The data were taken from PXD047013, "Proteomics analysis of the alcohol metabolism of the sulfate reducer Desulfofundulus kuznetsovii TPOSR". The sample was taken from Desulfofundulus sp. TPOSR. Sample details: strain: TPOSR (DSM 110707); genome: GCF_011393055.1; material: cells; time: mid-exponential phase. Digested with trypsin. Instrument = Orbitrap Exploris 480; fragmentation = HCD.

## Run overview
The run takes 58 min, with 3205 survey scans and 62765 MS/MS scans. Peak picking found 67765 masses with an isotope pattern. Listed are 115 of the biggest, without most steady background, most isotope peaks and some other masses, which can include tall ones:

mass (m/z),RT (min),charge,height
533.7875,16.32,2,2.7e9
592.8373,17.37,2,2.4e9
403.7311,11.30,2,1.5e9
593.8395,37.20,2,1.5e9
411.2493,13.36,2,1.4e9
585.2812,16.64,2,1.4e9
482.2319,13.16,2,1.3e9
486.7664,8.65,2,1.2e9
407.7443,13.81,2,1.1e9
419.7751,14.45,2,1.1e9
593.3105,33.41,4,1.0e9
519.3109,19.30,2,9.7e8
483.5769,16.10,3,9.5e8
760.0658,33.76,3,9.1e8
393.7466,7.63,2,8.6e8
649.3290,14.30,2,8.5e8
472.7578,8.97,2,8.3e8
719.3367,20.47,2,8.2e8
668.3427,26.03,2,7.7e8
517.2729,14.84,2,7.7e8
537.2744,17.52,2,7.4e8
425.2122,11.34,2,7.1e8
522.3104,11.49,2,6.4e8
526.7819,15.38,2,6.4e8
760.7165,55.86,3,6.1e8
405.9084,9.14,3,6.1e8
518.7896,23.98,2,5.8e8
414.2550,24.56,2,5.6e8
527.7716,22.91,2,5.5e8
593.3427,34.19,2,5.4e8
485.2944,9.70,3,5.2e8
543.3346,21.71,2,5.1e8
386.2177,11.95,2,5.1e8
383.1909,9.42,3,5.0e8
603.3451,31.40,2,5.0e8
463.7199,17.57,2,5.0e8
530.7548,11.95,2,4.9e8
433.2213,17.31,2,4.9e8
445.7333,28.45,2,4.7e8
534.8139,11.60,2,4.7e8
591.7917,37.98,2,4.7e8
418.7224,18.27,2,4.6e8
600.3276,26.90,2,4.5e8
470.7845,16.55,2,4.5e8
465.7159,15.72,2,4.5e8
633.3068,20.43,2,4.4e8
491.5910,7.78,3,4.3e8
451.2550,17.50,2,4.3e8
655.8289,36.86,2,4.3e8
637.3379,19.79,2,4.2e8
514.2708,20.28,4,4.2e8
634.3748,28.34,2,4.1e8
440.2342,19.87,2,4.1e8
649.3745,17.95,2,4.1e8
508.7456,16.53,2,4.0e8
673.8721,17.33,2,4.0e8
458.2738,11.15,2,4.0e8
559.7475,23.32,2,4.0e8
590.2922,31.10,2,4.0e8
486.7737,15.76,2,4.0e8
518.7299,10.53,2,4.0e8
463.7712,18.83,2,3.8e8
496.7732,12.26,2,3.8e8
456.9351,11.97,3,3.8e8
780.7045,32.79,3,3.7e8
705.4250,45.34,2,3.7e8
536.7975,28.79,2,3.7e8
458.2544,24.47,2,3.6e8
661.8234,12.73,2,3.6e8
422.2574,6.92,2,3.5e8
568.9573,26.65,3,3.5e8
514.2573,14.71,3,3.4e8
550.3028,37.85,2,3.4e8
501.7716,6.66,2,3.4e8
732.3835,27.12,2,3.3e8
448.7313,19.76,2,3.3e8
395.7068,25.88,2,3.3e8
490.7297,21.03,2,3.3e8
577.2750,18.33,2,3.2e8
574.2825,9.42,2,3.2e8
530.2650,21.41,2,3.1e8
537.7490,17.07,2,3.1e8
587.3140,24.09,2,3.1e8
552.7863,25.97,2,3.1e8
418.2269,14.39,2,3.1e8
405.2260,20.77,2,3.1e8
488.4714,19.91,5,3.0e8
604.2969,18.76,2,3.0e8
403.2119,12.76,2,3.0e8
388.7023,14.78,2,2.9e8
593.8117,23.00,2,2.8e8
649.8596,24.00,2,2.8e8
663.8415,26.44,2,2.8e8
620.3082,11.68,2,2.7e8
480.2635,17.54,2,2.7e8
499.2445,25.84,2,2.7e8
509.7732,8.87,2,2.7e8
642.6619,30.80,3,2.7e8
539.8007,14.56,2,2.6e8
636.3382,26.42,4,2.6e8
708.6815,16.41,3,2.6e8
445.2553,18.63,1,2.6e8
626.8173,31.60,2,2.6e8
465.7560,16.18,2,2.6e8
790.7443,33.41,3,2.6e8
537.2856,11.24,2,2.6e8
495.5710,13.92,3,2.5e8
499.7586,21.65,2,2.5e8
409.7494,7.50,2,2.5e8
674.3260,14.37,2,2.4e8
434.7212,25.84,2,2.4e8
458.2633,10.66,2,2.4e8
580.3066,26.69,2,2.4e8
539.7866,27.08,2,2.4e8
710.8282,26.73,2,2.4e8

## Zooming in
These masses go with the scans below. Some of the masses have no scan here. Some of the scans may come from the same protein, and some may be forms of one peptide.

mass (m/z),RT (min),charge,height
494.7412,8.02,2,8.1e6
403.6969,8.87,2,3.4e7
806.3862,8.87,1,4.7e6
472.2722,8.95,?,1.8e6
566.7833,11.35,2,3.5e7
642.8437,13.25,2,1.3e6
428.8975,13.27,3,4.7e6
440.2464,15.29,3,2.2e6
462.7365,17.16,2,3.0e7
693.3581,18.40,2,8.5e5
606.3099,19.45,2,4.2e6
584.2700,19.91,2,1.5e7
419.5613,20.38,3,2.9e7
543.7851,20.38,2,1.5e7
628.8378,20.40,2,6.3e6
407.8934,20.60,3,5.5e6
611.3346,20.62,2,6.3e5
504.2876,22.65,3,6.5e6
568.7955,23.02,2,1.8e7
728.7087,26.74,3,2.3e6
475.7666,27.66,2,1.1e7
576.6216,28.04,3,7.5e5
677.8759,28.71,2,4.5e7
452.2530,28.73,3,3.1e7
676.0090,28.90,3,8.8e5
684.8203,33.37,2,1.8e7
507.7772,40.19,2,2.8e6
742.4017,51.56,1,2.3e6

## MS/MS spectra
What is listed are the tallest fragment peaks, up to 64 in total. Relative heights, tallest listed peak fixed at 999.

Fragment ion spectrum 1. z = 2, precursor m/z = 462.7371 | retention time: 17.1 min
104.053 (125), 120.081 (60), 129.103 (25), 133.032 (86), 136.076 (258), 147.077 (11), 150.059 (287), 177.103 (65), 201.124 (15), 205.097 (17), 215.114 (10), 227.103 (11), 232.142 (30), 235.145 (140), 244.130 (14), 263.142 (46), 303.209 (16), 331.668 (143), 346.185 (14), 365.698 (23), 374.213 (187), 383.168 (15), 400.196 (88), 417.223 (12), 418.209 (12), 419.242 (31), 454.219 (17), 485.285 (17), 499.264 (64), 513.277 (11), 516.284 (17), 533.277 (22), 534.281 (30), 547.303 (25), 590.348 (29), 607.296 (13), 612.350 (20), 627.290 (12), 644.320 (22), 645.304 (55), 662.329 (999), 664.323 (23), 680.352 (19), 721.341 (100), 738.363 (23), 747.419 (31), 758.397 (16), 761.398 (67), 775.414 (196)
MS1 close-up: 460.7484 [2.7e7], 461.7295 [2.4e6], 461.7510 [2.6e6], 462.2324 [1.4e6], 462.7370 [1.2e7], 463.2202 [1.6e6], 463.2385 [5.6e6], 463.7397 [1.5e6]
Ions assigned:
m/z 150.059: y1
m/z 761.398: y6
m/z 263.142: b2
m/z 419.242: b3
m/z 547.303: b4
m/z 662.329: b5
m/z 331.668: b5^2+
m/z 775.414: b6
m/z 644.320: b5-H2O
m/z 645.304: b5-NH3
m/z 235.145: a2
m/z 747.419: a6
m/z 454.219: parent-NH3^2+
m/z 400.196: internal RQD
m/z 499.264: internal VRQD
m/z 513.277: internal RQDL
m/z 104.053: imm M
m/z 136.076: imm Y
Matches:
- YVRQDLM - almost certain, 98%
Source protein: Adenylylsulfate reductase subunit A (SAMN02745219_03058, A0A1M6L506, Desulfofundulus thermosubterraneus)

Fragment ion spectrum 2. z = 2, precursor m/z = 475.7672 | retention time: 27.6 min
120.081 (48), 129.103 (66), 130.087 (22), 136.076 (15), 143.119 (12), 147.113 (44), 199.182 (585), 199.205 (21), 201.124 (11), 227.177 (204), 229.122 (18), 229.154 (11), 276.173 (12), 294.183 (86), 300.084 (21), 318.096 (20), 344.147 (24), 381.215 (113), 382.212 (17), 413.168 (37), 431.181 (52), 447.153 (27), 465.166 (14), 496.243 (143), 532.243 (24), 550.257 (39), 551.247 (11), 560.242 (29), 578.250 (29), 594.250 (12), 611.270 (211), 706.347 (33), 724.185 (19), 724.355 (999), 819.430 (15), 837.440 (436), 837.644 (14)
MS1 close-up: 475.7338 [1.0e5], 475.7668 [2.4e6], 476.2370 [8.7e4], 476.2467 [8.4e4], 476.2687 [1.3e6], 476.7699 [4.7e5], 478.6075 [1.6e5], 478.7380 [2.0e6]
Ions assigned:
m/z 147.113: y1
m/z 294.183: y2
m/z 381.215: y3
m/z 496.243: y4
m/z 611.270: y5
m/z 724.355: y6
m/z 837.440: y7
m/z 227.177: b2
m/z 129.103: y1-H2O
m/z 130.087: y1-NH3
m/z 276.173: y2-H2O
m/z 706.347: y6-H2O
m/z 819.430: y7-H2O
m/z 199.182: a2
m/z 201.124: internal LD-CO
m/z 229.122: internal LD
m/z 300.084: internal DDS-H2O
m/z 318.096: internal DDS
m/z 344.147: internal LDD
m/z 431.181: internal LDDS
m/z 465.166: internal DDSF
m/z 120.081: imm F
Matches:
- ILLDDSFK - almost certain, 99%
Source protein: NADH-quinone oxidoreductase subunit C (SAMN02745219_02981, A0A1M6KVJ9, Desulfofundulus thermosubterraneus)

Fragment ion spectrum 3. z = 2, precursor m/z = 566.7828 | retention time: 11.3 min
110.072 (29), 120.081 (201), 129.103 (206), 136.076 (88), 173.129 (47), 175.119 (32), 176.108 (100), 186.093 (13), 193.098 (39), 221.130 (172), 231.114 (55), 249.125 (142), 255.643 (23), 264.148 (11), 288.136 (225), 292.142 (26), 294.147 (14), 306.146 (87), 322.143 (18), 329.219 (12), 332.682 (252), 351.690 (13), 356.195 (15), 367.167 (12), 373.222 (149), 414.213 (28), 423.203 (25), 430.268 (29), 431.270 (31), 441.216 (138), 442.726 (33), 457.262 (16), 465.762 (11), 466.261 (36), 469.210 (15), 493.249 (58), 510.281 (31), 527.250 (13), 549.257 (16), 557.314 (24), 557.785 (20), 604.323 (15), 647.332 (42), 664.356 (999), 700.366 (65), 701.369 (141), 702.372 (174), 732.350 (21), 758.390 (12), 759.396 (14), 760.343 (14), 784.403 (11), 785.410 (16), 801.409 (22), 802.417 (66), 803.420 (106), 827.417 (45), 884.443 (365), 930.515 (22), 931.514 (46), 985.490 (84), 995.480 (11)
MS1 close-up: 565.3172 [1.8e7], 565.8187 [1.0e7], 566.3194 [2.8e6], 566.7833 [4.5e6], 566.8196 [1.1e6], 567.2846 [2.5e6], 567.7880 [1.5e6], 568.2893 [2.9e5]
Ions assigned:
m/z 175.119: y1
m/z 373.222: y3
m/z 510.281: y4
m/z 664.356: y6
m/z 332.682: y6^2+
m/z 827.417: y7
m/z 414.213: y7^2+
m/z 884.443: y8
m/z 442.726: y8^2+
m/z 985.490: y9
m/z 493.249: y9^2+
m/z 249.125: b2
m/z 306.146: b3
m/z 469.210: b4
m/z 760.343: b7
m/z 356.195: y3-NH3
m/z 647.332: y6-NH3
m/z 231.114: b2-H2O
m/z 288.136: b3-H2O
m/z 221.130: a2
m/z 441.216: a4
m/z 732.350: a7
m/z 292.142: internal PGH
m/z 322.143: internal TGY
m/z 110.072: imm H
m/z 120.081: imm F
m/z 136.076: imm Y
Matches:
- FTGYPGHPTR - almost certain, 99%
Source protein: NADH-quinone oxidoreductase subunit C (SAMN02745219_02981, A0A1M6KVJ9, Desulfofundulus thermosubterraneus)

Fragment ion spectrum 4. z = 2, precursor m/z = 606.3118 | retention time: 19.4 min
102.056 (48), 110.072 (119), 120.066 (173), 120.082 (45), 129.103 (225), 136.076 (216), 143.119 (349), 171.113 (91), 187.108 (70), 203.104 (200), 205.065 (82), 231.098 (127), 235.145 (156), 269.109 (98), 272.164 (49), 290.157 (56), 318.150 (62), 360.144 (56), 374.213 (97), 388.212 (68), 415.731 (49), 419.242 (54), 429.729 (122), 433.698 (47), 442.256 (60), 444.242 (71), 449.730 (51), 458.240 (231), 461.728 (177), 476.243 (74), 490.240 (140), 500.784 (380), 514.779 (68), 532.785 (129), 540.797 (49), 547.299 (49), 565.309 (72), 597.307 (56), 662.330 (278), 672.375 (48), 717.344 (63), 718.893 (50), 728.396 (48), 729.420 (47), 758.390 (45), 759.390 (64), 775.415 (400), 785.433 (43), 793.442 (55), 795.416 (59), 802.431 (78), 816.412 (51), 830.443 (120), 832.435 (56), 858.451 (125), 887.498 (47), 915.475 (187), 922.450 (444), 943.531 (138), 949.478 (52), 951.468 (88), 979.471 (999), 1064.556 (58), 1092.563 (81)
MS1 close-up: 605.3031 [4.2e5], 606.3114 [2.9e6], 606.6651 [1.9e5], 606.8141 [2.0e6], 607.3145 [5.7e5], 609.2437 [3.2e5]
Relative to scan 1, the neutral mass is about 287.15 Da heavier. Shared peaks include scan 1's b3, b4, b5 and b6.
Ions assigned:
m/z 120.066: y1
m/z 949.478: y8
m/z 419.242: b3
m/z 547.299: b4
m/z 662.330: b5
m/z 775.415: b6
m/z 388.212: b6^2+
m/z 922.450: b7
m/z 461.728: b7^2+
m/z 979.471: b8
m/z 490.240: b8^2+
m/z 1092.563: b9
m/z 102.056: y1-H2O
m/z 272.164: y3-H2O
m/z 758.390: b6-NH3
m/z 858.451: b7-CH4SO
m/z 915.475: b8-CH4SO
m/z 235.145: a2
m/z 1064.556: a9
m/z 597.307: parent-H2O^2+
m/z 143.119: internal GI-CO
m/z 171.113: internal GI
m/z 205.065: internal M[Oxidation]G
m/z 318.150: internal LM[Oxidation]G
m/z 136.076: imm Y
Matches:
- YVRQDLM[Oxidation]GIT - almost certain, 99%
Source protein: Adenylylsulfate reductase subunit A (SAMN02745219_03058, A0A1M6L506, Desulfofundulus thermosubterraneus)

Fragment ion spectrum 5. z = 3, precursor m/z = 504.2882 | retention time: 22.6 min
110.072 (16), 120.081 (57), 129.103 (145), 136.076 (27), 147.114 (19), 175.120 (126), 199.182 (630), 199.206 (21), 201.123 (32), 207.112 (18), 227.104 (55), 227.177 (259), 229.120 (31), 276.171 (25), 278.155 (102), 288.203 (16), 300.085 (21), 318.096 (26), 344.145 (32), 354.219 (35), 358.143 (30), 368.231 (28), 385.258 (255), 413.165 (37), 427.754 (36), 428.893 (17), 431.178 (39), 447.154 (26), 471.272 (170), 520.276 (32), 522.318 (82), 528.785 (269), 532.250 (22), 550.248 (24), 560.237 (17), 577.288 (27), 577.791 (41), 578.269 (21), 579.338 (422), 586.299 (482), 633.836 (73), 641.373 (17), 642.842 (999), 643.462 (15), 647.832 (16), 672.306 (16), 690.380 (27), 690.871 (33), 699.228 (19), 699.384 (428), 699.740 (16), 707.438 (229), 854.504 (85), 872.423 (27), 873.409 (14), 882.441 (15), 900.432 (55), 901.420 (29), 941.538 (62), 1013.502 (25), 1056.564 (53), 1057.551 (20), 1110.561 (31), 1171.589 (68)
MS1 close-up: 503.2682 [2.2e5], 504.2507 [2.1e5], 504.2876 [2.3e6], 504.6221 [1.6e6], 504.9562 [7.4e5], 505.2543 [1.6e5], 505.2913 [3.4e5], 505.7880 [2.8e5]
Relative to scan 2, this peptide measures about 560.32 Da heavier. The peaks in common include scan 2's b2. Shifted by that mass: that scan's y1 to 707.438 (y6 here), y2 to 854.504 (y7 here), y3 to 941.538 (y8 here), y4 to 1056.564 (y9 here), y5 to 1171.589 (y10 here).
Ions assigned:
m/z 175.120: y1
m/z 288.203: y2
m/z 385.258: y3
m/z 522.318: y4
m/z 579.338: y5
m/z 707.438: y6
m/z 354.219: y6^2+
m/z 854.504: y7
m/z 427.754: y7^2+
m/z 941.538: y8
m/z 471.272: y8^2+
m/z 1056.564: y9
m/z 528.785: y9^2+
m/z 1171.589: y10
m/z 586.299: y10^2+
m/z 642.842: y11^2+
m/z 699.384: y12^2+
m/z 227.177: b2
m/z 368.231: y3-NH3
m/z 520.276: y9-NH3^2+
m/z 577.288: y10-H2O^2+
m/z 577.791: y10-NH3^2+
m/z 633.836: y11-H2O^2+
m/z 690.380: y12-H2O^2+
m/z 690.871: y12-NH3^2+
m/z 199.182: a2
m/z 201.123: internal LD-CO
m/z 229.120: internal LD
m/z 276.171: internal FK
m/z 300.085: internal DDS-H2O
m/z 318.096: internal DDS
m/z 344.145: internal LDD
m/z 431.178: internal LDDS
m/z 110.072: imm H
m/z 120.081: imm F
Matches:
- ILLDDSFKGHPLR - almost certain, 99%
Source protein: NADH-quinone oxidoreductase subunit C (SAMN02745219_02981, A0A1M6KVJ9, Desulfofundulus thermosubterraneus)

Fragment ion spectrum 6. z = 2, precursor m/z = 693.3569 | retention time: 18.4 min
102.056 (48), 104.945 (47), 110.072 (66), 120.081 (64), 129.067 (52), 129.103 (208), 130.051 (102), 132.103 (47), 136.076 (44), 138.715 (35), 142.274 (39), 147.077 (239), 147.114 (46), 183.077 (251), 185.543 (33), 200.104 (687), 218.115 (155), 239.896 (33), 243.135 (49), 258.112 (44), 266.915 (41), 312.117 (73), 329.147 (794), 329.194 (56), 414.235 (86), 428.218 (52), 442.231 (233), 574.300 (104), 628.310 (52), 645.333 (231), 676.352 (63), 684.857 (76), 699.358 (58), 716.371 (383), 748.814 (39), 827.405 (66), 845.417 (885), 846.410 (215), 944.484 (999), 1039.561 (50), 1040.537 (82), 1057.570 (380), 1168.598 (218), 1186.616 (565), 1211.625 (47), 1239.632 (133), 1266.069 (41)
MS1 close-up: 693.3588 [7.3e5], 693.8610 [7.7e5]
Ions assigned:
m/z 147.077: y1
m/z 218.115: y2
m/z 574.300: y5
m/z 645.333: y6
m/z 716.371: y7
m/z 845.417: y8
m/z 944.484: y9
m/z 1057.570: y10
m/z 1186.616: y11
m/z 200.104: b2
m/z 329.147: b3
m/z 442.231: b4
m/z 1039.561: b10
m/z 1168.598: b11
m/z 1239.632: b12
m/z 129.067: y1-H2O
m/z 130.051: y1-NH3
m/z 628.310: y6-NH3
m/z 827.405: y8-H2O
m/z 1040.537: y10-NH3
m/z 183.077: b2-NH3
m/z 312.117: b3-NH3
m/z 414.235: a4
m/z 243.135: internal EI
m/z 258.112: internal QE
m/z 102.056: imm E
Matches:
- AQEIVEAARAEAQ - almost certain, 99%
Source protein: ATP synthase subunit b (atpF, A0A1M6HP03, Desulfofundulus thermosubterraneus)

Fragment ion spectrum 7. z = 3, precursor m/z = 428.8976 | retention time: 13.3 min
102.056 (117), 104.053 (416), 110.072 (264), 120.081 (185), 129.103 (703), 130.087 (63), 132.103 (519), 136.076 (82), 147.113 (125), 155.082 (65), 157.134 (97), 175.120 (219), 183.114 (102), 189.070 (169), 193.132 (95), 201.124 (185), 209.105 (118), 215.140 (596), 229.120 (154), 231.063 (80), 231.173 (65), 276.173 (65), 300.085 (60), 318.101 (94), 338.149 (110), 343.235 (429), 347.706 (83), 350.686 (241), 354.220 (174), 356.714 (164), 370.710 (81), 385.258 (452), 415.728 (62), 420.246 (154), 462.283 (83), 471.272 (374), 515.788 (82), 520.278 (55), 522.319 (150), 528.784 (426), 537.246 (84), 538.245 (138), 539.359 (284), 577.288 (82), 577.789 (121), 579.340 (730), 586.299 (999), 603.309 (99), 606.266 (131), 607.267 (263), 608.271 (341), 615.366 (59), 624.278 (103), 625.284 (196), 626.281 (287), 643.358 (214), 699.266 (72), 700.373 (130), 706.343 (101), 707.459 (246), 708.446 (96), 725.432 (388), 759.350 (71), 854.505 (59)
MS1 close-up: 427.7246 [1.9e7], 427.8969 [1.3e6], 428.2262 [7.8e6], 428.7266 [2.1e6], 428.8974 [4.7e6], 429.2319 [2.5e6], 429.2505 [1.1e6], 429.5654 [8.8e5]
Compared with scan 5, the neutral mass is about 226.17 Da lighter. The peaks in common include scan 5's y3, y4, y5, y6^2+, y7, y8^2+, y9^2+ and y10^2+.
Ions assigned:
m/z 175.120: y1
m/z 385.258: y3
m/z 193.132: y3^2+
m/z 522.319: y4
m/z 579.340: y5
m/z 354.220: y6^2+
m/z 854.505: y7
m/z 471.272: y8^2+
m/z 528.784: y9^2+
m/z 586.299: y10^2+
m/z 229.120: b2
m/z 706.343: b6
m/z 520.278: y9-NH3^2+
m/z 577.288: y10-H2O^2+
m/z 577.789: y10-NH3^2+
m/z 201.124: a2
m/z 110.072: imm H
m/z 120.081: imm F
Matches:
- LDDSFKGHPLR - almost certain, 99%
Source protein: NADH-quinone oxidoreductase subunit C (SAMN02745219_02981, A0A1M6KVJ9, Desulfofundulus thermosubterraneus)

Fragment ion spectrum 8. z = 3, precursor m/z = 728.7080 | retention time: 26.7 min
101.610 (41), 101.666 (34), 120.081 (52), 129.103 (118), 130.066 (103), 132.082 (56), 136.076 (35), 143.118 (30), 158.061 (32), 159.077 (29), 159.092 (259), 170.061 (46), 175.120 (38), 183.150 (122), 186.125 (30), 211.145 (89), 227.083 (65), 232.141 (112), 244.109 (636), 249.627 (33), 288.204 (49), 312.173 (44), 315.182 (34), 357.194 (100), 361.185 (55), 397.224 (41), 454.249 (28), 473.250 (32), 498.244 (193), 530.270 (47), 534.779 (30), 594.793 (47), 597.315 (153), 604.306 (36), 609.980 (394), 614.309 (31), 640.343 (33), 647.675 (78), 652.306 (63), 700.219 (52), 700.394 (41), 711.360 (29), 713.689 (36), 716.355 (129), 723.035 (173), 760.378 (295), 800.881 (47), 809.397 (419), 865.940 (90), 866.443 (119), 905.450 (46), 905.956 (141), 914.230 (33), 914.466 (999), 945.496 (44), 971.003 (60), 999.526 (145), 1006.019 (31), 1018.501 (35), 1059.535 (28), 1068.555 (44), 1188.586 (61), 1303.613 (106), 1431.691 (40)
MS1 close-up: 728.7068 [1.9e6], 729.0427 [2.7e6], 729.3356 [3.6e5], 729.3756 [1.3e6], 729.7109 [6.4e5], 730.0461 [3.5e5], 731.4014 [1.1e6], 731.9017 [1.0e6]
Ions assigned:
m/z 175.120: y1
m/z 232.141: y2
m/z 361.185: y3
m/z 498.244: y4
m/z 249.627: y4^2+
m/z 597.315: y5
m/z 760.378: y6
m/z 945.496: y8
m/z 473.250: y8^2+
m/z 1059.535: y9
m/z 530.270: y9^2+
m/z 1188.586: y10
m/z 594.793: y10^2+
m/z 1303.613: y11
m/z 652.306: y11^2+
m/z 1431.691: y12
m/z 716.355: y12^2+
m/z 809.397: y13^2+
m/z 865.940: y14^2+
m/z 914.466: y15^2+
m/z 609.980: y15^3+
m/z 971.003: y16^2+
m/z 647.675: y16^3+
m/z 999.526: y17^2+
m/z 244.109: b2
m/z 357.194: b3
m/z 454.249: b4
m/z 800.881: y13-NH3^2+
m/z 905.450: y15-H2O^2+
m/z 905.956: y15-NH3^2+
m/z 723.035: parent-NH3^3+
m/z 183.150: internal LP-CO
m/z 186.125: internal GK
m/z 211.145: internal LP
m/z 315.182: internal WK
m/z 397.224: internal PIW
m/z 136.076: imm Y
m/z 159.092: imm W
m/z 866.443: y14^2+ M+1
Matches:
- WGLPIWKDENGKYVHEGR - almost certain, 99%
Source protein: Adenylylsulfate reductase subunit A (SAMN02745219_03058, A0A1M6L506, Desulfofundulus thermosubterraneus)

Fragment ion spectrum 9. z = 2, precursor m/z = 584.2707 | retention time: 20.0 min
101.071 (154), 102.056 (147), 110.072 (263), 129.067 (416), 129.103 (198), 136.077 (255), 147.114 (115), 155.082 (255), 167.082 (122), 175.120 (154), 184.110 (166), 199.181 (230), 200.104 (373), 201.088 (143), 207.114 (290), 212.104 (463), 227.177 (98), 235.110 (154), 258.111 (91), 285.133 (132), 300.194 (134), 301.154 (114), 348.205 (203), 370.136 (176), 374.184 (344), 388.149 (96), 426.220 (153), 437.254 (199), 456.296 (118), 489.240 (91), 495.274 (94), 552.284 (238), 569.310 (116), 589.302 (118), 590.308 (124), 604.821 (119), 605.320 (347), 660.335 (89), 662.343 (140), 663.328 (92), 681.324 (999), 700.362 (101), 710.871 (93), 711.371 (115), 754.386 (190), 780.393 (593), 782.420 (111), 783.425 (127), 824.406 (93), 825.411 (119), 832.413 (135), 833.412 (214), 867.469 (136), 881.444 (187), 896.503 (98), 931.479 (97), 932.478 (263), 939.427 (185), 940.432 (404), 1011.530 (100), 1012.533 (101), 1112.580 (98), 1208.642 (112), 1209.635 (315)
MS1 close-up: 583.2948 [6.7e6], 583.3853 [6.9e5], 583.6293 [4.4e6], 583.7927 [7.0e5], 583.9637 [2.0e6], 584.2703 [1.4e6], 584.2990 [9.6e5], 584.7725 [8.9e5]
Ions assigned:
m/z 175.120: y1
m/z 437.254: y3
m/z 552.284: y4
m/z 681.324: y5
m/z 780.393: y6
m/z 881.444: y7
m/z 388.149: b4
m/z 489.240: y8-H2O^2+
m/z 370.136: b4-H2O
m/z 102.056: imm E
m/z 136.077: imm Y
Matches:
- GDNTVEDYVR - almost certain, 99%
Source protein: Adenylylsulfate reductase subunit A (SAMN02745219_03058, A0A1M6L506, Desulfofundulus thermosubterraneus)

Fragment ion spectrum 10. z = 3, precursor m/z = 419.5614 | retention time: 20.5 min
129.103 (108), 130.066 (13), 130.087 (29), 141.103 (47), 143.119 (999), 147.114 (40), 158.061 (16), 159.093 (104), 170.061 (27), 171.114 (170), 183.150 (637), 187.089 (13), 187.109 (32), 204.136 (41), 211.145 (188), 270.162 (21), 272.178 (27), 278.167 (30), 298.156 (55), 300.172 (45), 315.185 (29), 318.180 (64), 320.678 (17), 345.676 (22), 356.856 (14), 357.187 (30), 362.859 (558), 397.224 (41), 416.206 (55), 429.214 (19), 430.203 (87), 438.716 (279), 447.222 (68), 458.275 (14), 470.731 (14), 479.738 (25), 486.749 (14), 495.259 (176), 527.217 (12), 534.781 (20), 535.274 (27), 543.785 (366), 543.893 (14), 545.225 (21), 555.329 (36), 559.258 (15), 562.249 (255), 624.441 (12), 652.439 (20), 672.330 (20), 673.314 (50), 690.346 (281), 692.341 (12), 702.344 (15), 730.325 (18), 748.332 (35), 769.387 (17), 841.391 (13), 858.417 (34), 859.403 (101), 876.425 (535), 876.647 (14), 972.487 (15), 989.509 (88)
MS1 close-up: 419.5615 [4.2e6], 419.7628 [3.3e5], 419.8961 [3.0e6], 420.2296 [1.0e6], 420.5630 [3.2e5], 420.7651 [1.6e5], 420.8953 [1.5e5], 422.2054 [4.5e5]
Ions assigned:
m/z 147.114: y1
m/z 204.136: y2
m/z 318.180: y3
m/z 447.222: y4
m/z 562.249: y5
m/z 690.346: y6
m/z 345.676: y6^2+
m/z 876.425: y7
m/z 438.716: y7^2+
m/z 989.509: y8
m/z 495.259: y8^2+
m/z 543.785: y9^2+
m/z 362.859: y9^3+
m/z 171.114: b2
m/z 129.103: y1-H2O
m/z 130.087: y1-NH3
m/z 187.109: y2-NH3
m/z 429.214: y4-H2O
m/z 545.225: y5-NH3
m/z 672.330: y6-H2O
m/z 673.314: y6-NH3
m/z 858.417: y7-H2O
m/z 859.403: y7-NH3
m/z 430.203: y7-NH3^2+
m/z 972.487: y8-NH3
m/z 486.749: y8-NH3^2+
m/z 534.781: y9-H2O^2+
m/z 535.274: y9-NH3^2+
m/z 143.119: a2
m/z 183.150: internal LP-CO
m/z 211.145: internal LP
m/z 272.178: internal IW-CO
m/z 300.172: internal IW
m/z 315.185: internal WK
m/z 397.224: internal PIW
m/z 559.258: internal WKDE
m/z 769.387: internal PIWKDE
m/z 159.093: imm W
Matches:
- GLPIWKDENGK - almost certain, 99%
Source protein: Adenylylsulfate reductase subunit A (SAMN02745219_03058, A0A1M6L506, Desulfofundulus thermosubterraneus)

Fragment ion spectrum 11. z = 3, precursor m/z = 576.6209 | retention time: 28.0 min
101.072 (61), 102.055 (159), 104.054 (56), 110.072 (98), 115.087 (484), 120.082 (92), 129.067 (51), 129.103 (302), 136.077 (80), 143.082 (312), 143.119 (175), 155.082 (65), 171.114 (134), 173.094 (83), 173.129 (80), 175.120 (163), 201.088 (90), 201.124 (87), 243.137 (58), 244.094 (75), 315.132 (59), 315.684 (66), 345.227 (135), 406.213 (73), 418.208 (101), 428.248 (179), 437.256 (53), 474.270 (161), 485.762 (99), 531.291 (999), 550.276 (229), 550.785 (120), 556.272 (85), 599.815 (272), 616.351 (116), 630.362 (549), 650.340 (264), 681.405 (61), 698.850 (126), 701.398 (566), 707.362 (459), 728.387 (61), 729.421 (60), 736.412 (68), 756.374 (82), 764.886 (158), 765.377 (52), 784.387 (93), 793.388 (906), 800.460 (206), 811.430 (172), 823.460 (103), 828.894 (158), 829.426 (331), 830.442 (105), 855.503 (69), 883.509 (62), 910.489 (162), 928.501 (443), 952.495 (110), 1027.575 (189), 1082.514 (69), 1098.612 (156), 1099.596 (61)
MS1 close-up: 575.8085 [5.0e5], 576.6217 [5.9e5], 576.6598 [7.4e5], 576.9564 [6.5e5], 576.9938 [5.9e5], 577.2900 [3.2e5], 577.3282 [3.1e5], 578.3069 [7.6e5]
Ions assigned:
m/z 175.120: y1
m/z 437.256: y3
m/z 428.248: y6^2+
m/z 485.762: y7^2+
m/z 550.276: y8^2+
m/z 599.815: y9^2+
m/z 650.340: y10^2+
m/z 707.362: y11^2+
m/z 764.886: y12^2+
m/z 793.388: y13^2+
m/z 828.894: y14^2+
m/z 143.082: b2
m/z 315.132: b4
m/z 952.495: y7-H2O
m/z 698.850: y11-NH3^2+
m/z 756.374: y12-NH3^2+
m/z 784.387: y13-H2O^2+
m/z 115.087: a2
m/z 244.094: internal AGD
m/z 102.055: imm E
m/z 136.077: imm Y
Matches:
- AAGDNTVEDYVRYVR - almost certain, 99%
Source protein: Adenylylsulfate reductase subunit A (SAMN02745219_03058, A0A1M6L506, Desulfofundulus thermosubterraneus)

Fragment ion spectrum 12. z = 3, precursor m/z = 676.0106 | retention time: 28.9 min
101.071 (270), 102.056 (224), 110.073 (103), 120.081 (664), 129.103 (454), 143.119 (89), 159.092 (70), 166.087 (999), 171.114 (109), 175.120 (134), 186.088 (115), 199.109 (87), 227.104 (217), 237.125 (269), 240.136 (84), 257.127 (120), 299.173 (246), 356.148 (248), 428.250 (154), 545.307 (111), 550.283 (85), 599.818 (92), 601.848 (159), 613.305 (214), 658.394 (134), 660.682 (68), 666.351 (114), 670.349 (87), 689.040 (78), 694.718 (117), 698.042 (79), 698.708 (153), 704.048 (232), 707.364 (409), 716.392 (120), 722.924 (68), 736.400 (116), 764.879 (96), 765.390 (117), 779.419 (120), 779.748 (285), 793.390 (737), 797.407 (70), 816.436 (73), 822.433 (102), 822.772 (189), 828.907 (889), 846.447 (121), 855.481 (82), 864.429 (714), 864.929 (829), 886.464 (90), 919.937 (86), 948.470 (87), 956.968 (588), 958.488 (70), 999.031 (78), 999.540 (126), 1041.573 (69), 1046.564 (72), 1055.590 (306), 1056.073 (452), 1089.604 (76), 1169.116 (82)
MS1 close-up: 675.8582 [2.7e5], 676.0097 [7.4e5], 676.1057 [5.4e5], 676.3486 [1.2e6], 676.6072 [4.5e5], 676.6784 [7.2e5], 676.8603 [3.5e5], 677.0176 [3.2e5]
Compared with scan 11, this peptide measures about 298.17 Da heavier. Recurring here: scan 11's y1, y6^2+, y8^2+, y9^2+, y11^2+, y12^2+, y13^2+ and y14^2+. Shifted by that mass: scan 11's b4 to 613.305 (b7 here).
Ions assigned:
m/z 175.120: y1
m/z 855.481: y6
m/z 428.250: y6^2+
m/z 550.283: y8^2+
m/z 599.818: y9^2+
m/z 707.364: y11^2+
m/z 764.879: y12^2+
m/z 793.390: y13^2+
m/z 828.907: y14^2+
m/z 864.429: y15^2+
m/z 956.968: y17^2+
m/z 171.114: b2
m/z 299.173: b3
m/z 613.305: b7
m/z 919.937: y16-NH3^2+
m/z 143.119: a2
m/z 257.127: internal GQA
m/z 101.071: imm Q
m/z 102.056: imm E
m/z 864.929: y15^2+ M+1
Matches:
- IGQAAGDNTVEDYVRYVR - almost certain, 99%
Source protein: Adenylylsulfate reductase subunit A (SAMN02745219_03058, A0A1M6L506, Desulfofundulus thermosubterraneus)

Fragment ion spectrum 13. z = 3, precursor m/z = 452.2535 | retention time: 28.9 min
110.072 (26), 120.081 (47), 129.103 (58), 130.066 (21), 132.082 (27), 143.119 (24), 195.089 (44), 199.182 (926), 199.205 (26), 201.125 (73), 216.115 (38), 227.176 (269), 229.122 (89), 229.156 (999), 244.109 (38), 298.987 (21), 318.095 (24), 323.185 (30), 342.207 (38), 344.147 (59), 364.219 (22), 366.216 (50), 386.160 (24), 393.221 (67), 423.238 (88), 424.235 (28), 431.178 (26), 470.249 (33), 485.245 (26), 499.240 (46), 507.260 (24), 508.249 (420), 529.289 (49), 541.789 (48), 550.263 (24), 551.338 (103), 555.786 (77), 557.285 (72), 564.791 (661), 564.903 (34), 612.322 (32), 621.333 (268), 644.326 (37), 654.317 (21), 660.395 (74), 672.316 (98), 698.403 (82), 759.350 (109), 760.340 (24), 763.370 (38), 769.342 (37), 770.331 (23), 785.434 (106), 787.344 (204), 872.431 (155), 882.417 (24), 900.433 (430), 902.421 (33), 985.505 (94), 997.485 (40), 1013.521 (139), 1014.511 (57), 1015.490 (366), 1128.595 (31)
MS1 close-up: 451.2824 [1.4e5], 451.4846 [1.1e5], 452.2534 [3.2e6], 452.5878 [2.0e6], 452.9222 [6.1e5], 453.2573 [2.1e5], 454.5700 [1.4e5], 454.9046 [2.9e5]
Against scan 5, this peptide measures about 156.10 Da lighter. The peaks in common include that scan's b2. Shifted by that mass: that scan's y3 to 229.156 (y2 here), y4 to 366.216 (y3 here), y5 to 423.238 (y4 here), y6 to 551.338 (y5 here), y7 to 698.403 (y6 here).
Ions assigned:
m/z 229.156: y2
m/z 366.216: y3
m/z 423.238: y4
m/z 551.338: y5
m/z 698.403: y6
m/z 785.434: y7
m/z 393.221: y7^2+
m/z 1015.490: y9
m/z 508.249: y9^2+
m/z 564.791: y10^2+
m/z 621.333: y11^2+
m/z 227.176: b2
m/z 612.322: b11^2+
m/z 997.485: y9-H2O
m/z 499.240: y9-H2O^2+
m/z 555.786: y10-H2O^2+
m/z 199.182: a2
m/z 195.089: internal GH
m/z 318.095: internal DDS
m/z 323.185: internal KGH
m/z 344.147: internal LDD
m/z 431.178: internal LDDS
m/z 110.072: imm H
m/z 120.081: imm F
Matches:
- ILLDDSFKGHPL - almost certain, 99%
Source protein: NADH-quinone oxidoreductase subunit C (SAMN02745219_02981, A0A1M6KVJ9, Desulfofundulus thermosubterraneus)

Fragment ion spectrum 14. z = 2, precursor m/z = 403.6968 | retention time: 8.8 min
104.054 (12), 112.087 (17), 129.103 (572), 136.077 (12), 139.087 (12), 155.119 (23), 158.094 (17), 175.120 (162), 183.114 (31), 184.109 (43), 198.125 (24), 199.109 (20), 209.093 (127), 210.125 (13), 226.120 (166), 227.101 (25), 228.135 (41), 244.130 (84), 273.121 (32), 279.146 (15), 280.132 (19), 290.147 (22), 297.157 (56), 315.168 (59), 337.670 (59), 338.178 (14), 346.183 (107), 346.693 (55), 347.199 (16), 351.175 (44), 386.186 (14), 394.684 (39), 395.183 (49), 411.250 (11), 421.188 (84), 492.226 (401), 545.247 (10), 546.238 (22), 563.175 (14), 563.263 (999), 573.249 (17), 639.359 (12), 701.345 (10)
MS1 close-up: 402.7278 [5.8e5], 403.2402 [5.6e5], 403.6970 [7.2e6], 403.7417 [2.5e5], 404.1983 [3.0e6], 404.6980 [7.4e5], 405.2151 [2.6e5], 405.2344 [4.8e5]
Ions assigned:
m/z 175.120: y1
m/z 290.147: y2
m/z 421.188: y3
m/z 492.226: y4
m/z 563.263: y5
m/z 346.183: y6^2+
m/z 244.130: b2
m/z 315.168: b3
m/z 158.094: y1-NH3
m/z 273.121: y2-NH3
m/z 545.247: y5-H2O
m/z 546.238: y5-NH3
m/z 337.670: y6-NH3^2+
m/z 226.120: b2-H2O
m/z 227.101: b2-NH3
m/z 297.157: b3-H2O
m/z 395.183: parent-NH3^2+
m/z 104.054: imm M
m/z 112.087: imm R-NH3
Matches:
- DKAAMDR - almost certain, 99%
Source protein: Adenylylsulfate reductase subunit A (SAMN02745219_03058, A0A1M6L506, Desulfofundulus thermosubterraneus)

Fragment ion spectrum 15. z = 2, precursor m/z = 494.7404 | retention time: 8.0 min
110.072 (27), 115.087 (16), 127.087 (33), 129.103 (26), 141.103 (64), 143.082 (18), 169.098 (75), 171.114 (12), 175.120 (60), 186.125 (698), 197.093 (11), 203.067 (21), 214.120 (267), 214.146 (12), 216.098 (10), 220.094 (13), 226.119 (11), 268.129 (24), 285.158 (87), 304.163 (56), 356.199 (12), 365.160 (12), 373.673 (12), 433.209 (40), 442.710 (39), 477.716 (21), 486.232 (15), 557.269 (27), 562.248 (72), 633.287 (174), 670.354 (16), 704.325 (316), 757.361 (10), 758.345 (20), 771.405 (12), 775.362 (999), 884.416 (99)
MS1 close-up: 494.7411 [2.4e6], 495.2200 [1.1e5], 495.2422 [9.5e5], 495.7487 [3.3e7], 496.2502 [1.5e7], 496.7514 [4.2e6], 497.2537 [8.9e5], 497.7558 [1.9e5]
Ions assigned:
m/z 175.120: y1
m/z 304.163: y2
m/z 433.209: y3
m/z 562.248: y4
m/z 633.287: y5
m/z 704.325: y6
m/z 775.362: y7
m/z 214.120: b2
m/z 285.158: b3
m/z 356.199: b4
m/z 197.093: b2-NH3
m/z 268.129: b3-NH3
m/z 186.125: a2
m/z 486.232: parent-NH3^2+
m/z 115.087: internal AA-CO
m/z 143.082: internal AA
m/z 171.114: internal VA
Matches:
- NVAAAEEER - almost certain, 99%
Source protein: ATP synthase subunit b (atpF, A0A1M6HP03, Desulfofundulus thermosubterraneus)

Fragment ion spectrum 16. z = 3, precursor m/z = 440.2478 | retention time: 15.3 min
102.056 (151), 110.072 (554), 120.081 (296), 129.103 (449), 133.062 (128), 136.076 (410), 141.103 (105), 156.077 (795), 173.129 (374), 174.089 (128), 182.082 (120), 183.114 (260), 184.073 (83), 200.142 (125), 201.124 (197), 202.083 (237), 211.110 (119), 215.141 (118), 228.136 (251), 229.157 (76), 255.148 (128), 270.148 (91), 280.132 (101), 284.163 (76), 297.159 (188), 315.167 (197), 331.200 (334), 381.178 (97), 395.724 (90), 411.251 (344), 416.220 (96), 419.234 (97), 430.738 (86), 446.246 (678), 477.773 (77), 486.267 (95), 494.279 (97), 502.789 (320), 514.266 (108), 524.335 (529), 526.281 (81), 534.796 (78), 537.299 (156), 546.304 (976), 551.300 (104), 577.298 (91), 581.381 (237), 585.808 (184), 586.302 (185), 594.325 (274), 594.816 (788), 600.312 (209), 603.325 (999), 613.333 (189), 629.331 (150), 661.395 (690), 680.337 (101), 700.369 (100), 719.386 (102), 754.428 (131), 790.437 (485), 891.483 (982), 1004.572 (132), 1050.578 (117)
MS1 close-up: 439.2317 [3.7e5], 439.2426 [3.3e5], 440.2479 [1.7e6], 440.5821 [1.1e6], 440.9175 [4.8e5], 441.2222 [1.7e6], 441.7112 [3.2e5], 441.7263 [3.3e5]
Ions assigned:
m/z 156.077: y1
m/z 255.148: y2
m/z 411.251: y3
m/z 524.335: y4
m/z 661.395: y5
m/z 331.200: y5^2+
m/z 790.437: y6
m/z 395.724: y6^2+
m/z 891.483: y7
m/z 446.246: y7^2+
m/z 1004.572: y8
m/z 502.789: y8^2+
m/z 546.304: y9^2+
m/z 603.325: y10^2+
m/z 228.136: b2
m/z 315.167: b3
m/z 494.279: y8-NH3^2+
m/z 537.299: y9-H2O^2+
m/z 594.325: y10-H2O^2+
m/z 594.816: y10-NH3^2+
m/z 211.110: b2-NH3
m/z 297.159: b3-H2O
m/z 200.142: a2
m/z 173.129: internal SL-CO
m/z 174.089: internal NS-CO
m/z 183.114: internal SL-H2O
m/z 184.073: internal NS-H2O
m/z 201.124: internal SL
m/z 202.083: internal NS
m/z 215.141: internal LT
m/z 416.220: internal NSLT
m/z 102.056: imm E
m/z 110.072: imm H
Matches:
- INSLTEHLRVH - almost certain, 99%
Source protein: Small ribosomal subunit protein uS15 (rpsO, A0A1M6B5L7, Desulfofundulus thermosubterraneus)

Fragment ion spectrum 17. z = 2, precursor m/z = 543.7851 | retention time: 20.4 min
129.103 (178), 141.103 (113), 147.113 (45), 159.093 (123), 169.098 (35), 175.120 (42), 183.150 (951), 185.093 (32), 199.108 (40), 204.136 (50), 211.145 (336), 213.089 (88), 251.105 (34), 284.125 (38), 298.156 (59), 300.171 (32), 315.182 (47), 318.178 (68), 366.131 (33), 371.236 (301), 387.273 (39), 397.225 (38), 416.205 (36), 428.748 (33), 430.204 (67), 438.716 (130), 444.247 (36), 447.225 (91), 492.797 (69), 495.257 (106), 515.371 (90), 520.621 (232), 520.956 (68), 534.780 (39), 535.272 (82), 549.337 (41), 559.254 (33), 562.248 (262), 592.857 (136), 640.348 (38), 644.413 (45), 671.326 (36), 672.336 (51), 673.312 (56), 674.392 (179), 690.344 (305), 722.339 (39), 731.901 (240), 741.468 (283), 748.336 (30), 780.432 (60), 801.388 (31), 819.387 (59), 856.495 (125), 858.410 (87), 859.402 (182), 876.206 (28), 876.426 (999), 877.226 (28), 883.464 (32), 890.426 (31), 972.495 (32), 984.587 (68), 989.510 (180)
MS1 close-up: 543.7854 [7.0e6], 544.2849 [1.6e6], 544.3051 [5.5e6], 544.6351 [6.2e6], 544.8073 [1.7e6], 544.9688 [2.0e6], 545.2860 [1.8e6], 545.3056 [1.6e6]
Compared with scan 10, the neutral mass is about 170.11 Da lighter. The two peak together, so the shorter may have broken off the longer in the ion source. Recurring here: that scan's y3, y4, y5, y6, y7, y7^2+, y8 and y8^2+.
Ions assigned:
m/z 147.113: y1
m/z 204.136: y2
m/z 318.178: y3
m/z 447.225: y4
m/z 562.248: y5
m/z 690.344: y6
m/z 876.426: y7
m/z 438.716: y7^2+
m/z 989.510: y8
m/z 495.257: y8^2+
m/z 211.145: b2
m/z 397.225: b3
m/z 640.348: b5
m/z 129.103: y1-H2O
m/z 672.336: y6-H2O
m/z 673.312: y6-NH3
m/z 858.410: y7-H2O
m/z 859.402: y7-NH3
m/z 430.204: y7-NH3^2+
m/z 183.150: a2
m/z 534.780: parent-H2O^2+
m/z 535.272: parent-NH3^2+
m/z 300.171: internal IW
m/z 315.182: internal WK
m/z 559.254: internal WKDE
m/z 159.093: imm W
Matches:
- PIWKDENGK - almost certain, 99%
Source protein: Adenylylsulfate reductase subunit A (SAMN02745219_03058, A0A1M6L506, Desulfofundulus thermosubterraneus)

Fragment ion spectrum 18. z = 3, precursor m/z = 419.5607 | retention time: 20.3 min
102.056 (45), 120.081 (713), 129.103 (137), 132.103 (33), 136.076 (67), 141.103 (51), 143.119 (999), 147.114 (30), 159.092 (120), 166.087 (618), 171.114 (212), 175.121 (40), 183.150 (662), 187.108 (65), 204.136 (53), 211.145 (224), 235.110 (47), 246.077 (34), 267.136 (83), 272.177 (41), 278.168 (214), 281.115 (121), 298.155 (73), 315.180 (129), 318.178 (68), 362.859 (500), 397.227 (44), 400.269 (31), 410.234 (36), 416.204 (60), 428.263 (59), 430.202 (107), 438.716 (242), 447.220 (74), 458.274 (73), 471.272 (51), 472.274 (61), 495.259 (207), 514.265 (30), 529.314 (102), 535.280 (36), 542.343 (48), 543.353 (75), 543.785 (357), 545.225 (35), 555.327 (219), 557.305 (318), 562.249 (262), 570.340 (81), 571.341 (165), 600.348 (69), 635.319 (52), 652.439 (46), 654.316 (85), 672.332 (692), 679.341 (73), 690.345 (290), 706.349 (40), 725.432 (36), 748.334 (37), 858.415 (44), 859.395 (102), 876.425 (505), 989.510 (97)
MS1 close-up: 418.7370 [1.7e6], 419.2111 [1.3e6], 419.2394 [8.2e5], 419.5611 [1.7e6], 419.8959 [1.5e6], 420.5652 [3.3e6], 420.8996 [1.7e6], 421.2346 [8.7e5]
Same precursor as scan 10 and at about the same time. Shared peaks include that scan's y5, y6, y7, y7^2+, y8, y8^2+, y9^2+ and y9^3+.
Ions assigned:
m/z 147.114: y1
m/z 204.136: y2
m/z 318.178: y3
m/z 447.220: y4
m/z 562.249: y5
m/z 690.345: y6
m/z 876.425: y7
m/z 438.716: y7^2+
m/z 989.510: y8
m/z 495.259: y8^2+
m/z 543.785: y9^2+
m/z 362.859: y9^3+
m/z 171.114: b2
m/z 129.103: y1-H2O
m/z 187.108: y2-NH3
m/z 545.225: y5-NH3
m/z 672.332: y6-H2O
m/z 858.415: y7-H2O
m/z 859.395: y7-NH3
m/z 430.202: y7-NH3^2+
m/z 143.119: a2
m/z 183.150: internal LP-CO
m/z 211.145: internal LP
m/z 397.227: internal PIW
m/z 102.056: imm E
m/z 159.092: imm W
Matches:
- GLPIWKDENGK - almost certain, 99%
Source protein: Adenylylsulfate reductase subunit A (SAMN02745219_03058, A0A1M6L506, Desulfofundulus thermosubterraneus)

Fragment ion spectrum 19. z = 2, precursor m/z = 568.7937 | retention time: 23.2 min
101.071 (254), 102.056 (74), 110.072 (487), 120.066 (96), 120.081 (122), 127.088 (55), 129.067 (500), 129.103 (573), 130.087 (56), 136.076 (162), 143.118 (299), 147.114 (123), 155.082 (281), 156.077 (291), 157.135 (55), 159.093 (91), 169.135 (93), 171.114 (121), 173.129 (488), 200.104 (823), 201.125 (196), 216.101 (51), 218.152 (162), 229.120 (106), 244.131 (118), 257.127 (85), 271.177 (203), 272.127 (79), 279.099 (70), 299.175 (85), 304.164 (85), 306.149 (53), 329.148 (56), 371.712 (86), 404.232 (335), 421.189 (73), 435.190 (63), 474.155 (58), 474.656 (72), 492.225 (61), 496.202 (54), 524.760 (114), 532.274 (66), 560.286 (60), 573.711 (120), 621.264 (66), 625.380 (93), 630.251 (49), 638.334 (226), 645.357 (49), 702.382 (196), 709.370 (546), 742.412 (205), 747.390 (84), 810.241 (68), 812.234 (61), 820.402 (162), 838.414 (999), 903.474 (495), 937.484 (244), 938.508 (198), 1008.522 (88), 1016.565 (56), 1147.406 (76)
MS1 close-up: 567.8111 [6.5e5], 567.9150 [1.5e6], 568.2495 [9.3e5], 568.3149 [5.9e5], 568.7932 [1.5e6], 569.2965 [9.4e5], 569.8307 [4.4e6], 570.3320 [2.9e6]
Ions assigned:
m/z 147.114: y1
m/z 218.152: y2
m/z 404.232: y3
m/z 638.334: y5
m/z 709.370: y6
m/z 838.414: y7
m/z 937.484: y8
m/z 1008.522: y9
m/z 129.067: b2
m/z 200.104: b3
m/z 299.175: b4
m/z 129.103: y1-H2O
m/z 130.087: y1-NH3
m/z 201.125: y2-NH3
m/z 820.402: y7-H2O
m/z 101.071: a2
m/z 271.177: a4
m/z 560.286: parent-NH3^2+
m/z 143.118: internal AV-CO
m/z 171.114: internal AV
m/z 229.120: internal VE
m/z 272.127: internal EAA
m/z 306.149: internal AAY
m/z 421.189: internal AYW
m/z 435.190: internal EAAY
m/z 492.225: internal AAYW
m/z 102.056: imm E
m/z 136.076: imm Y
m/z 159.093: imm W
Matches:
- GAAVEAAYWAK - almost certain, 99%
Source protein: Adenylylsulfate reductase subunit A (SAMN02745219_03058, A0A1M6L506, Desulfofundulus thermosubterraneus)

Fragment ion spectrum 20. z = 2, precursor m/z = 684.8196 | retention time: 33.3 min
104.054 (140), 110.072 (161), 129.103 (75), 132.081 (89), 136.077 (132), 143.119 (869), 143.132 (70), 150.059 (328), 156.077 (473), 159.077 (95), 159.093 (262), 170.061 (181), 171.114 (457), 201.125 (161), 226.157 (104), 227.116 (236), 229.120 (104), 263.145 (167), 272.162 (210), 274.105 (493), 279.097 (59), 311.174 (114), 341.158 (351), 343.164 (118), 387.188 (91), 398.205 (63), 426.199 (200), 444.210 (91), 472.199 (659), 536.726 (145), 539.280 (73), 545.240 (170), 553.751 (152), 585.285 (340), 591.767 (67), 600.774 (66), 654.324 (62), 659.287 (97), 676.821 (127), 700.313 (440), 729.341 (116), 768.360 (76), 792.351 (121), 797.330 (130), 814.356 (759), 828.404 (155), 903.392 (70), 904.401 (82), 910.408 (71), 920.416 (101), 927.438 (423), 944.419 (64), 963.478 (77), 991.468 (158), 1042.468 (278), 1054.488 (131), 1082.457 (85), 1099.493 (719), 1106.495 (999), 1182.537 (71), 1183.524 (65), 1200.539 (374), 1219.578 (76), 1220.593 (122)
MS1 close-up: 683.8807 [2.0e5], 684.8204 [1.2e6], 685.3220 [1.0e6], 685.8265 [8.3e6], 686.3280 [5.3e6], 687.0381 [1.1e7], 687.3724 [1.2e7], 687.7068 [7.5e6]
Ions assigned:
m/z 150.059: y1
m/z 263.145: y2
m/z 1054.488: y8
m/z 729.341: b5
m/z 828.404: b6
m/z 991.468: b7
m/z 1106.495: b8
m/z 553.751: b8^2+
m/z 1219.578: b9
m/z 545.240: b8-NH3^2+
m/z 963.478: a7
m/z 104.054: imm M
m/z 136.077: imm Y
m/z 159.093: imm W
Matches:
- WQEREVYDLM - almost certain, 99%
Source protein: NADH-quinone oxidoreductase subunit C (SAMN02745219_02981, A0A1M6KVJ9, Desulfofundulus thermosubterraneus)

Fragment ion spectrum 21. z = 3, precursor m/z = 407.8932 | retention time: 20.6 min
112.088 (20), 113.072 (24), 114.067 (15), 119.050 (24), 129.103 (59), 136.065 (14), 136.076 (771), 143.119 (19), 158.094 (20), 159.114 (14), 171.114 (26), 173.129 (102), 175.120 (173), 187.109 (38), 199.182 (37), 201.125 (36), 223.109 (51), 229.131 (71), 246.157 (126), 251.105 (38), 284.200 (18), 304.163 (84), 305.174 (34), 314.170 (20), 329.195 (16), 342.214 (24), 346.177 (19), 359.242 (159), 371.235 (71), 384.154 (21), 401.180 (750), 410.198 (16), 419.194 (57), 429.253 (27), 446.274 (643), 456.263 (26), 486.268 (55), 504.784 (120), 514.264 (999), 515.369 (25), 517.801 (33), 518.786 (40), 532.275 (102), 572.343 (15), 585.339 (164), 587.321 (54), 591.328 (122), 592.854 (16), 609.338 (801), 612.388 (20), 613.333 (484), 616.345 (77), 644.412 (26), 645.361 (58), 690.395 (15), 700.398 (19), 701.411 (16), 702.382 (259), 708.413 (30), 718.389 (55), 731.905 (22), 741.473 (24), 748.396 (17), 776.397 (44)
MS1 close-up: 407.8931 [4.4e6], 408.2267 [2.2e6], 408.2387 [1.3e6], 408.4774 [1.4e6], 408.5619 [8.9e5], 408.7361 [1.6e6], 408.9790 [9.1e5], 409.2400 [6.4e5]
Ions assigned:
m/z 175.120: y1
m/z 246.157: y2
m/z 359.242: y3
m/z 446.274: y4
m/z 609.338: y5
m/z 305.174: y5^2+
m/z 708.413: y6
m/z 401.180: b3
m/z 514.264: b4
m/z 613.333: b5
m/z 776.397: b6
m/z 158.094: y1-NH3
m/z 229.131: y2-NH3
m/z 342.214: y3-NH3
m/z 591.328: y5-H2O
m/z 690.395: y6-H2O
m/z 384.154: b3-NH3
m/z 486.268: a4
m/z 585.339: a5
m/z 173.129: internal SI-CO
m/z 201.125: internal SI
m/z 223.109: internal YS-CO
m/z 251.105: internal YS
m/z 112.088: imm R-NH3
m/z 136.076: imm Y
Matches:
- REDLVYSIAR - almost certain, 99%
Source protein: Adenylylsulfate reductase subunit A (SAMN02745219_03058, A0A1M6L506, Desulfofundulus thermosubterraneus)

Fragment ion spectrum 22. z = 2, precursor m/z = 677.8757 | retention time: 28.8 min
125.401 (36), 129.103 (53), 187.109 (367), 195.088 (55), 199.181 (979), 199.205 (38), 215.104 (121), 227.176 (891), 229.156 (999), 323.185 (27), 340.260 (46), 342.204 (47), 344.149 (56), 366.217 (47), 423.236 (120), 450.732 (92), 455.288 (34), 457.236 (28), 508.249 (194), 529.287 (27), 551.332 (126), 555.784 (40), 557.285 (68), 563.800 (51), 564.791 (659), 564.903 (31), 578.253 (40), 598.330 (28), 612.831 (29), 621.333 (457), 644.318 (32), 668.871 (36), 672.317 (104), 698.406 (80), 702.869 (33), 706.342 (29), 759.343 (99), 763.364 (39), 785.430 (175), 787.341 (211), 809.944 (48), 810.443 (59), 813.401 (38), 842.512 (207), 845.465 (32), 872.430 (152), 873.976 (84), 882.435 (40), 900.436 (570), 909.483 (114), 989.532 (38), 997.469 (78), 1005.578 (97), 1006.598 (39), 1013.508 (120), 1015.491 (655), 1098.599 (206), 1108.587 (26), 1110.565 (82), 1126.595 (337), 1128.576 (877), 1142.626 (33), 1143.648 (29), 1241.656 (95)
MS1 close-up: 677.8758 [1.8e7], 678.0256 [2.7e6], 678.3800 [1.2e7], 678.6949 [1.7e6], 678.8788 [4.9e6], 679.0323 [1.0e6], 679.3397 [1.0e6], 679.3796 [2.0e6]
Same neutral mass as scan 13, in a different charge state and at about the same time. Shared peaks include that scan's y4, y5, y6, y7, y9, y9^2+, y10^2+ and y11^2+.
Ions assigned:
m/z 229.156: y2
m/z 366.217: y3
m/z 423.236: y4
m/z 551.332: y5
m/z 698.406: y6
m/z 785.430: y7
m/z 450.732: y8^2+
m/z 1015.491: y9
m/z 508.249: y9^2+
m/z 1128.576: y10
m/z 564.791: y10^2+
m/z 1241.656: y11
m/z 621.333: y11^2+
m/z 227.176: b2
m/z 340.260: b3
m/z 455.288: b4
m/z 989.532: b9
m/z 1126.595: b10
m/z 563.800: b10^2+
m/z 997.469: y9-H2O
m/z 1110.565: y10-H2O
m/z 555.784: y10-H2O^2+
m/z 1108.587: b10-H2O
m/z 199.181: a2
m/z 1098.599: a10
m/z 668.871: parent-H2O^2+
m/z 195.088: internal GH
m/z 323.185: internal KGH
m/z 342.204: internal LLD
m/z 344.149: internal LDD
Matches:
- ILLDDSFKGHPL - almost certain, 99%
Source protein: NADH-quinone oxidoreductase subunit C (SAMN02745219_02981, A0A1M6KVJ9, Desulfofundulus thermosubterraneus)

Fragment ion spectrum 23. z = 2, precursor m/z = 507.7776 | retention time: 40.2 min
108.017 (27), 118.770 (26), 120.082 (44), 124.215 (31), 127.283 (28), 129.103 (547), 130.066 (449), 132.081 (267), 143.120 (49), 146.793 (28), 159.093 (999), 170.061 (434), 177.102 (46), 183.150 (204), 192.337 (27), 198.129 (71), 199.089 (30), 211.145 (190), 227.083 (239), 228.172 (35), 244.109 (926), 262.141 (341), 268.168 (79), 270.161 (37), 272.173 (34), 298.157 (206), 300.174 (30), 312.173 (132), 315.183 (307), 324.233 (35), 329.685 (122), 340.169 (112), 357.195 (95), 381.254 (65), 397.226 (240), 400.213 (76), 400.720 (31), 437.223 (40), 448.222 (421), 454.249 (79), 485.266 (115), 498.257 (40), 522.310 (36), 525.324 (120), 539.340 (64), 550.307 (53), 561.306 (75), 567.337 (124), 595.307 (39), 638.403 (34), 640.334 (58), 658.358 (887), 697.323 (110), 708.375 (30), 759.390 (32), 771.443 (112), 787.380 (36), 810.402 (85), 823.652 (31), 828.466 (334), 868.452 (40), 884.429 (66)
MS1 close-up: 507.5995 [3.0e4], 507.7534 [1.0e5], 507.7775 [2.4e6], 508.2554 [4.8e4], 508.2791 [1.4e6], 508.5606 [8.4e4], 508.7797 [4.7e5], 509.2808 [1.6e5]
Compared with scan 8, this peptide measures about 1169.56 Da lighter. Shared peaks include that scan's b2, b3 and b4. Moved by the same mass, divided by the ion's charge: that scan's y15^2+ to 329.685 (y5^2+ here).
Ions assigned:
m/z 262.141: y2
m/z 448.222: y3
m/z 561.306: y4
m/z 658.358: y5
m/z 329.685: y5^2+
m/z 771.443: y6
m/z 828.466: y7
m/z 244.109: b2
m/z 357.195: b3
m/z 454.249: b4
m/z 567.337: b5
m/z 539.340: a5
m/z 183.150: internal LP-CO
m/z 211.145: internal LP
m/z 268.168: internal GLP
m/z 300.174: internal IW
m/z 315.183: internal WK
m/z 324.233: internal LPI
m/z 381.254: internal GLPI
m/z 397.226: internal PIW
m/z 525.324: internal PIWK
m/z 159.093: imm W
Matches:
- WGLPIWKD - almost certain, 99%
Source protein: Adenylylsulfate reductase subunit A (SAMN02745219_03058, A0A1M6L506, Desulfofundulus thermosubterraneus)

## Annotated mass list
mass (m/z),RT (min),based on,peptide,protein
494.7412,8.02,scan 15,NVAAAEEER,atpF
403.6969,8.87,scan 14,DKAAMDR,Adenylylsulfate reductase subunit A (A0A1M6L506)
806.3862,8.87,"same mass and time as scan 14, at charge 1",DKAAMDR,Adenylylsulfate reductase subunit A (A0A1M6L506)
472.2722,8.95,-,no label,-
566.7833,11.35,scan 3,FTGYPGHPTR,NADH-quinone oxidoreductase subunit C (A0A1M6KVJ9)
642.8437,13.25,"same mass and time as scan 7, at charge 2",LDDSFKGHPLR,NADH-quinone oxidoreductase subunit C (A0A1M6KVJ9)
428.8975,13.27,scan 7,LDDSFKGHPLR,NADH-quinone oxidoreductase subunit C (A0A1M6KVJ9)
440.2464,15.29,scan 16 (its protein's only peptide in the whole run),INSLTEHLRVH,rpsO (rests on one peptide)
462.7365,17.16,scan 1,YVRQDLM,Adenylylsulfate reductase subunit A (A0A1M6L506)
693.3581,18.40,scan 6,AQEIVEAARAEAQ,atpF
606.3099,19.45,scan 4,YVRQDLM[Oxidation]GIT,Adenylylsulfate reductase subunit A (A0A1M6L506)
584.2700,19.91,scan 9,GDNTVEDYVR,Adenylylsulfate reductase subunit A (A0A1M6L506)
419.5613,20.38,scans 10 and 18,GLPIWKDENGK,Adenylylsulfate reductase subunit A (A0A1M6L506)
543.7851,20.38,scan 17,PIWKDENGK,Adenylylsulfate reductase subunit A (A0A1M6L506)
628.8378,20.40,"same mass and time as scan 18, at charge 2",GLPIWKDENGK,Adenylylsulfate reductase subunit A (A0A1M6L506)
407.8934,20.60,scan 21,REDLVYSIAR,Adenylylsulfate reductase subunit A (A0A1M6L506)
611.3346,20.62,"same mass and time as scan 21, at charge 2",REDLVYSIAR,Adenylylsulfate reductase subunit A (A0A1M6L506)
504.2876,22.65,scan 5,ILLDDSFKGHPLR,NADH-quinone oxidoreductase subunit C (A0A1M6KVJ9)
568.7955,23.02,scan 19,GAAVEAAYWAK,Adenylylsulfate reductase subunit A (A0A1M6L506)
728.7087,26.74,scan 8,WGLPIWKDENGKYVHEGR,Adenylylsulfate reductase subunit A (A0A1M6L506)
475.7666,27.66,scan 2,ILLDDSFK,NADH-quinone oxidoreductase subunit C (A0A1M6KVJ9)
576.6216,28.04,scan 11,AAGDNTVEDYVRYVR,Adenylylsulfate reductase subunit A (A0A1M6L506)
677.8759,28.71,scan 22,ILLDDSFKGHPL,NADH-quinone oxidoreductase subunit C (A0A1M6KVJ9)
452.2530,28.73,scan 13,ILLDDSFKGHPL,NADH-quinone oxidoreductase subunit C (A0A1M6KVJ9)
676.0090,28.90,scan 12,IGQAAGDNTVEDYVRYVR,Adenylylsulfate reductase subunit A (A0A1M6L506)
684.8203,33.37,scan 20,WQEREVYDLM,NADH-quinone oxidoreductase subunit C (A0A1M6KVJ9)
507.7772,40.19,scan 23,WGLPIWKD,Adenylylsulfate reductase subunit A (A0A1M6L506)
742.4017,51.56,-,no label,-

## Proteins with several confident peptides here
- Scans 1, 4, 8, 9, 10, 11, 12, 14, 17, 18, 19, 21 and 23: 12 peptides of Adenylylsulfate reductase subunit A (SAMN02745219_03058, A0A1M6L506, Desulfofundulus thermosubterraneus). These scans cover residues 24-34, 44-50, 65-99 and 111-128 of its 627 residues.
- Scans 2, 3, 5, 7, 13, 20 and 22: 6 peptides of NADH-quinone oxidoreductase subunit C (SAMN02745219_02981, A0A1M6KVJ9, Desulfofundulus thermosubterraneus). These scans cover residues 107-116 and 120-142 of its 152 residues.
- Scans 6 and 15: 2 peptides of ATP synthase subunit b (atpF, A0A1M6HP03, Desulfofundulus thermosubterraneus). These scans cover residues 46-54 and 90-102 of its 164 residues.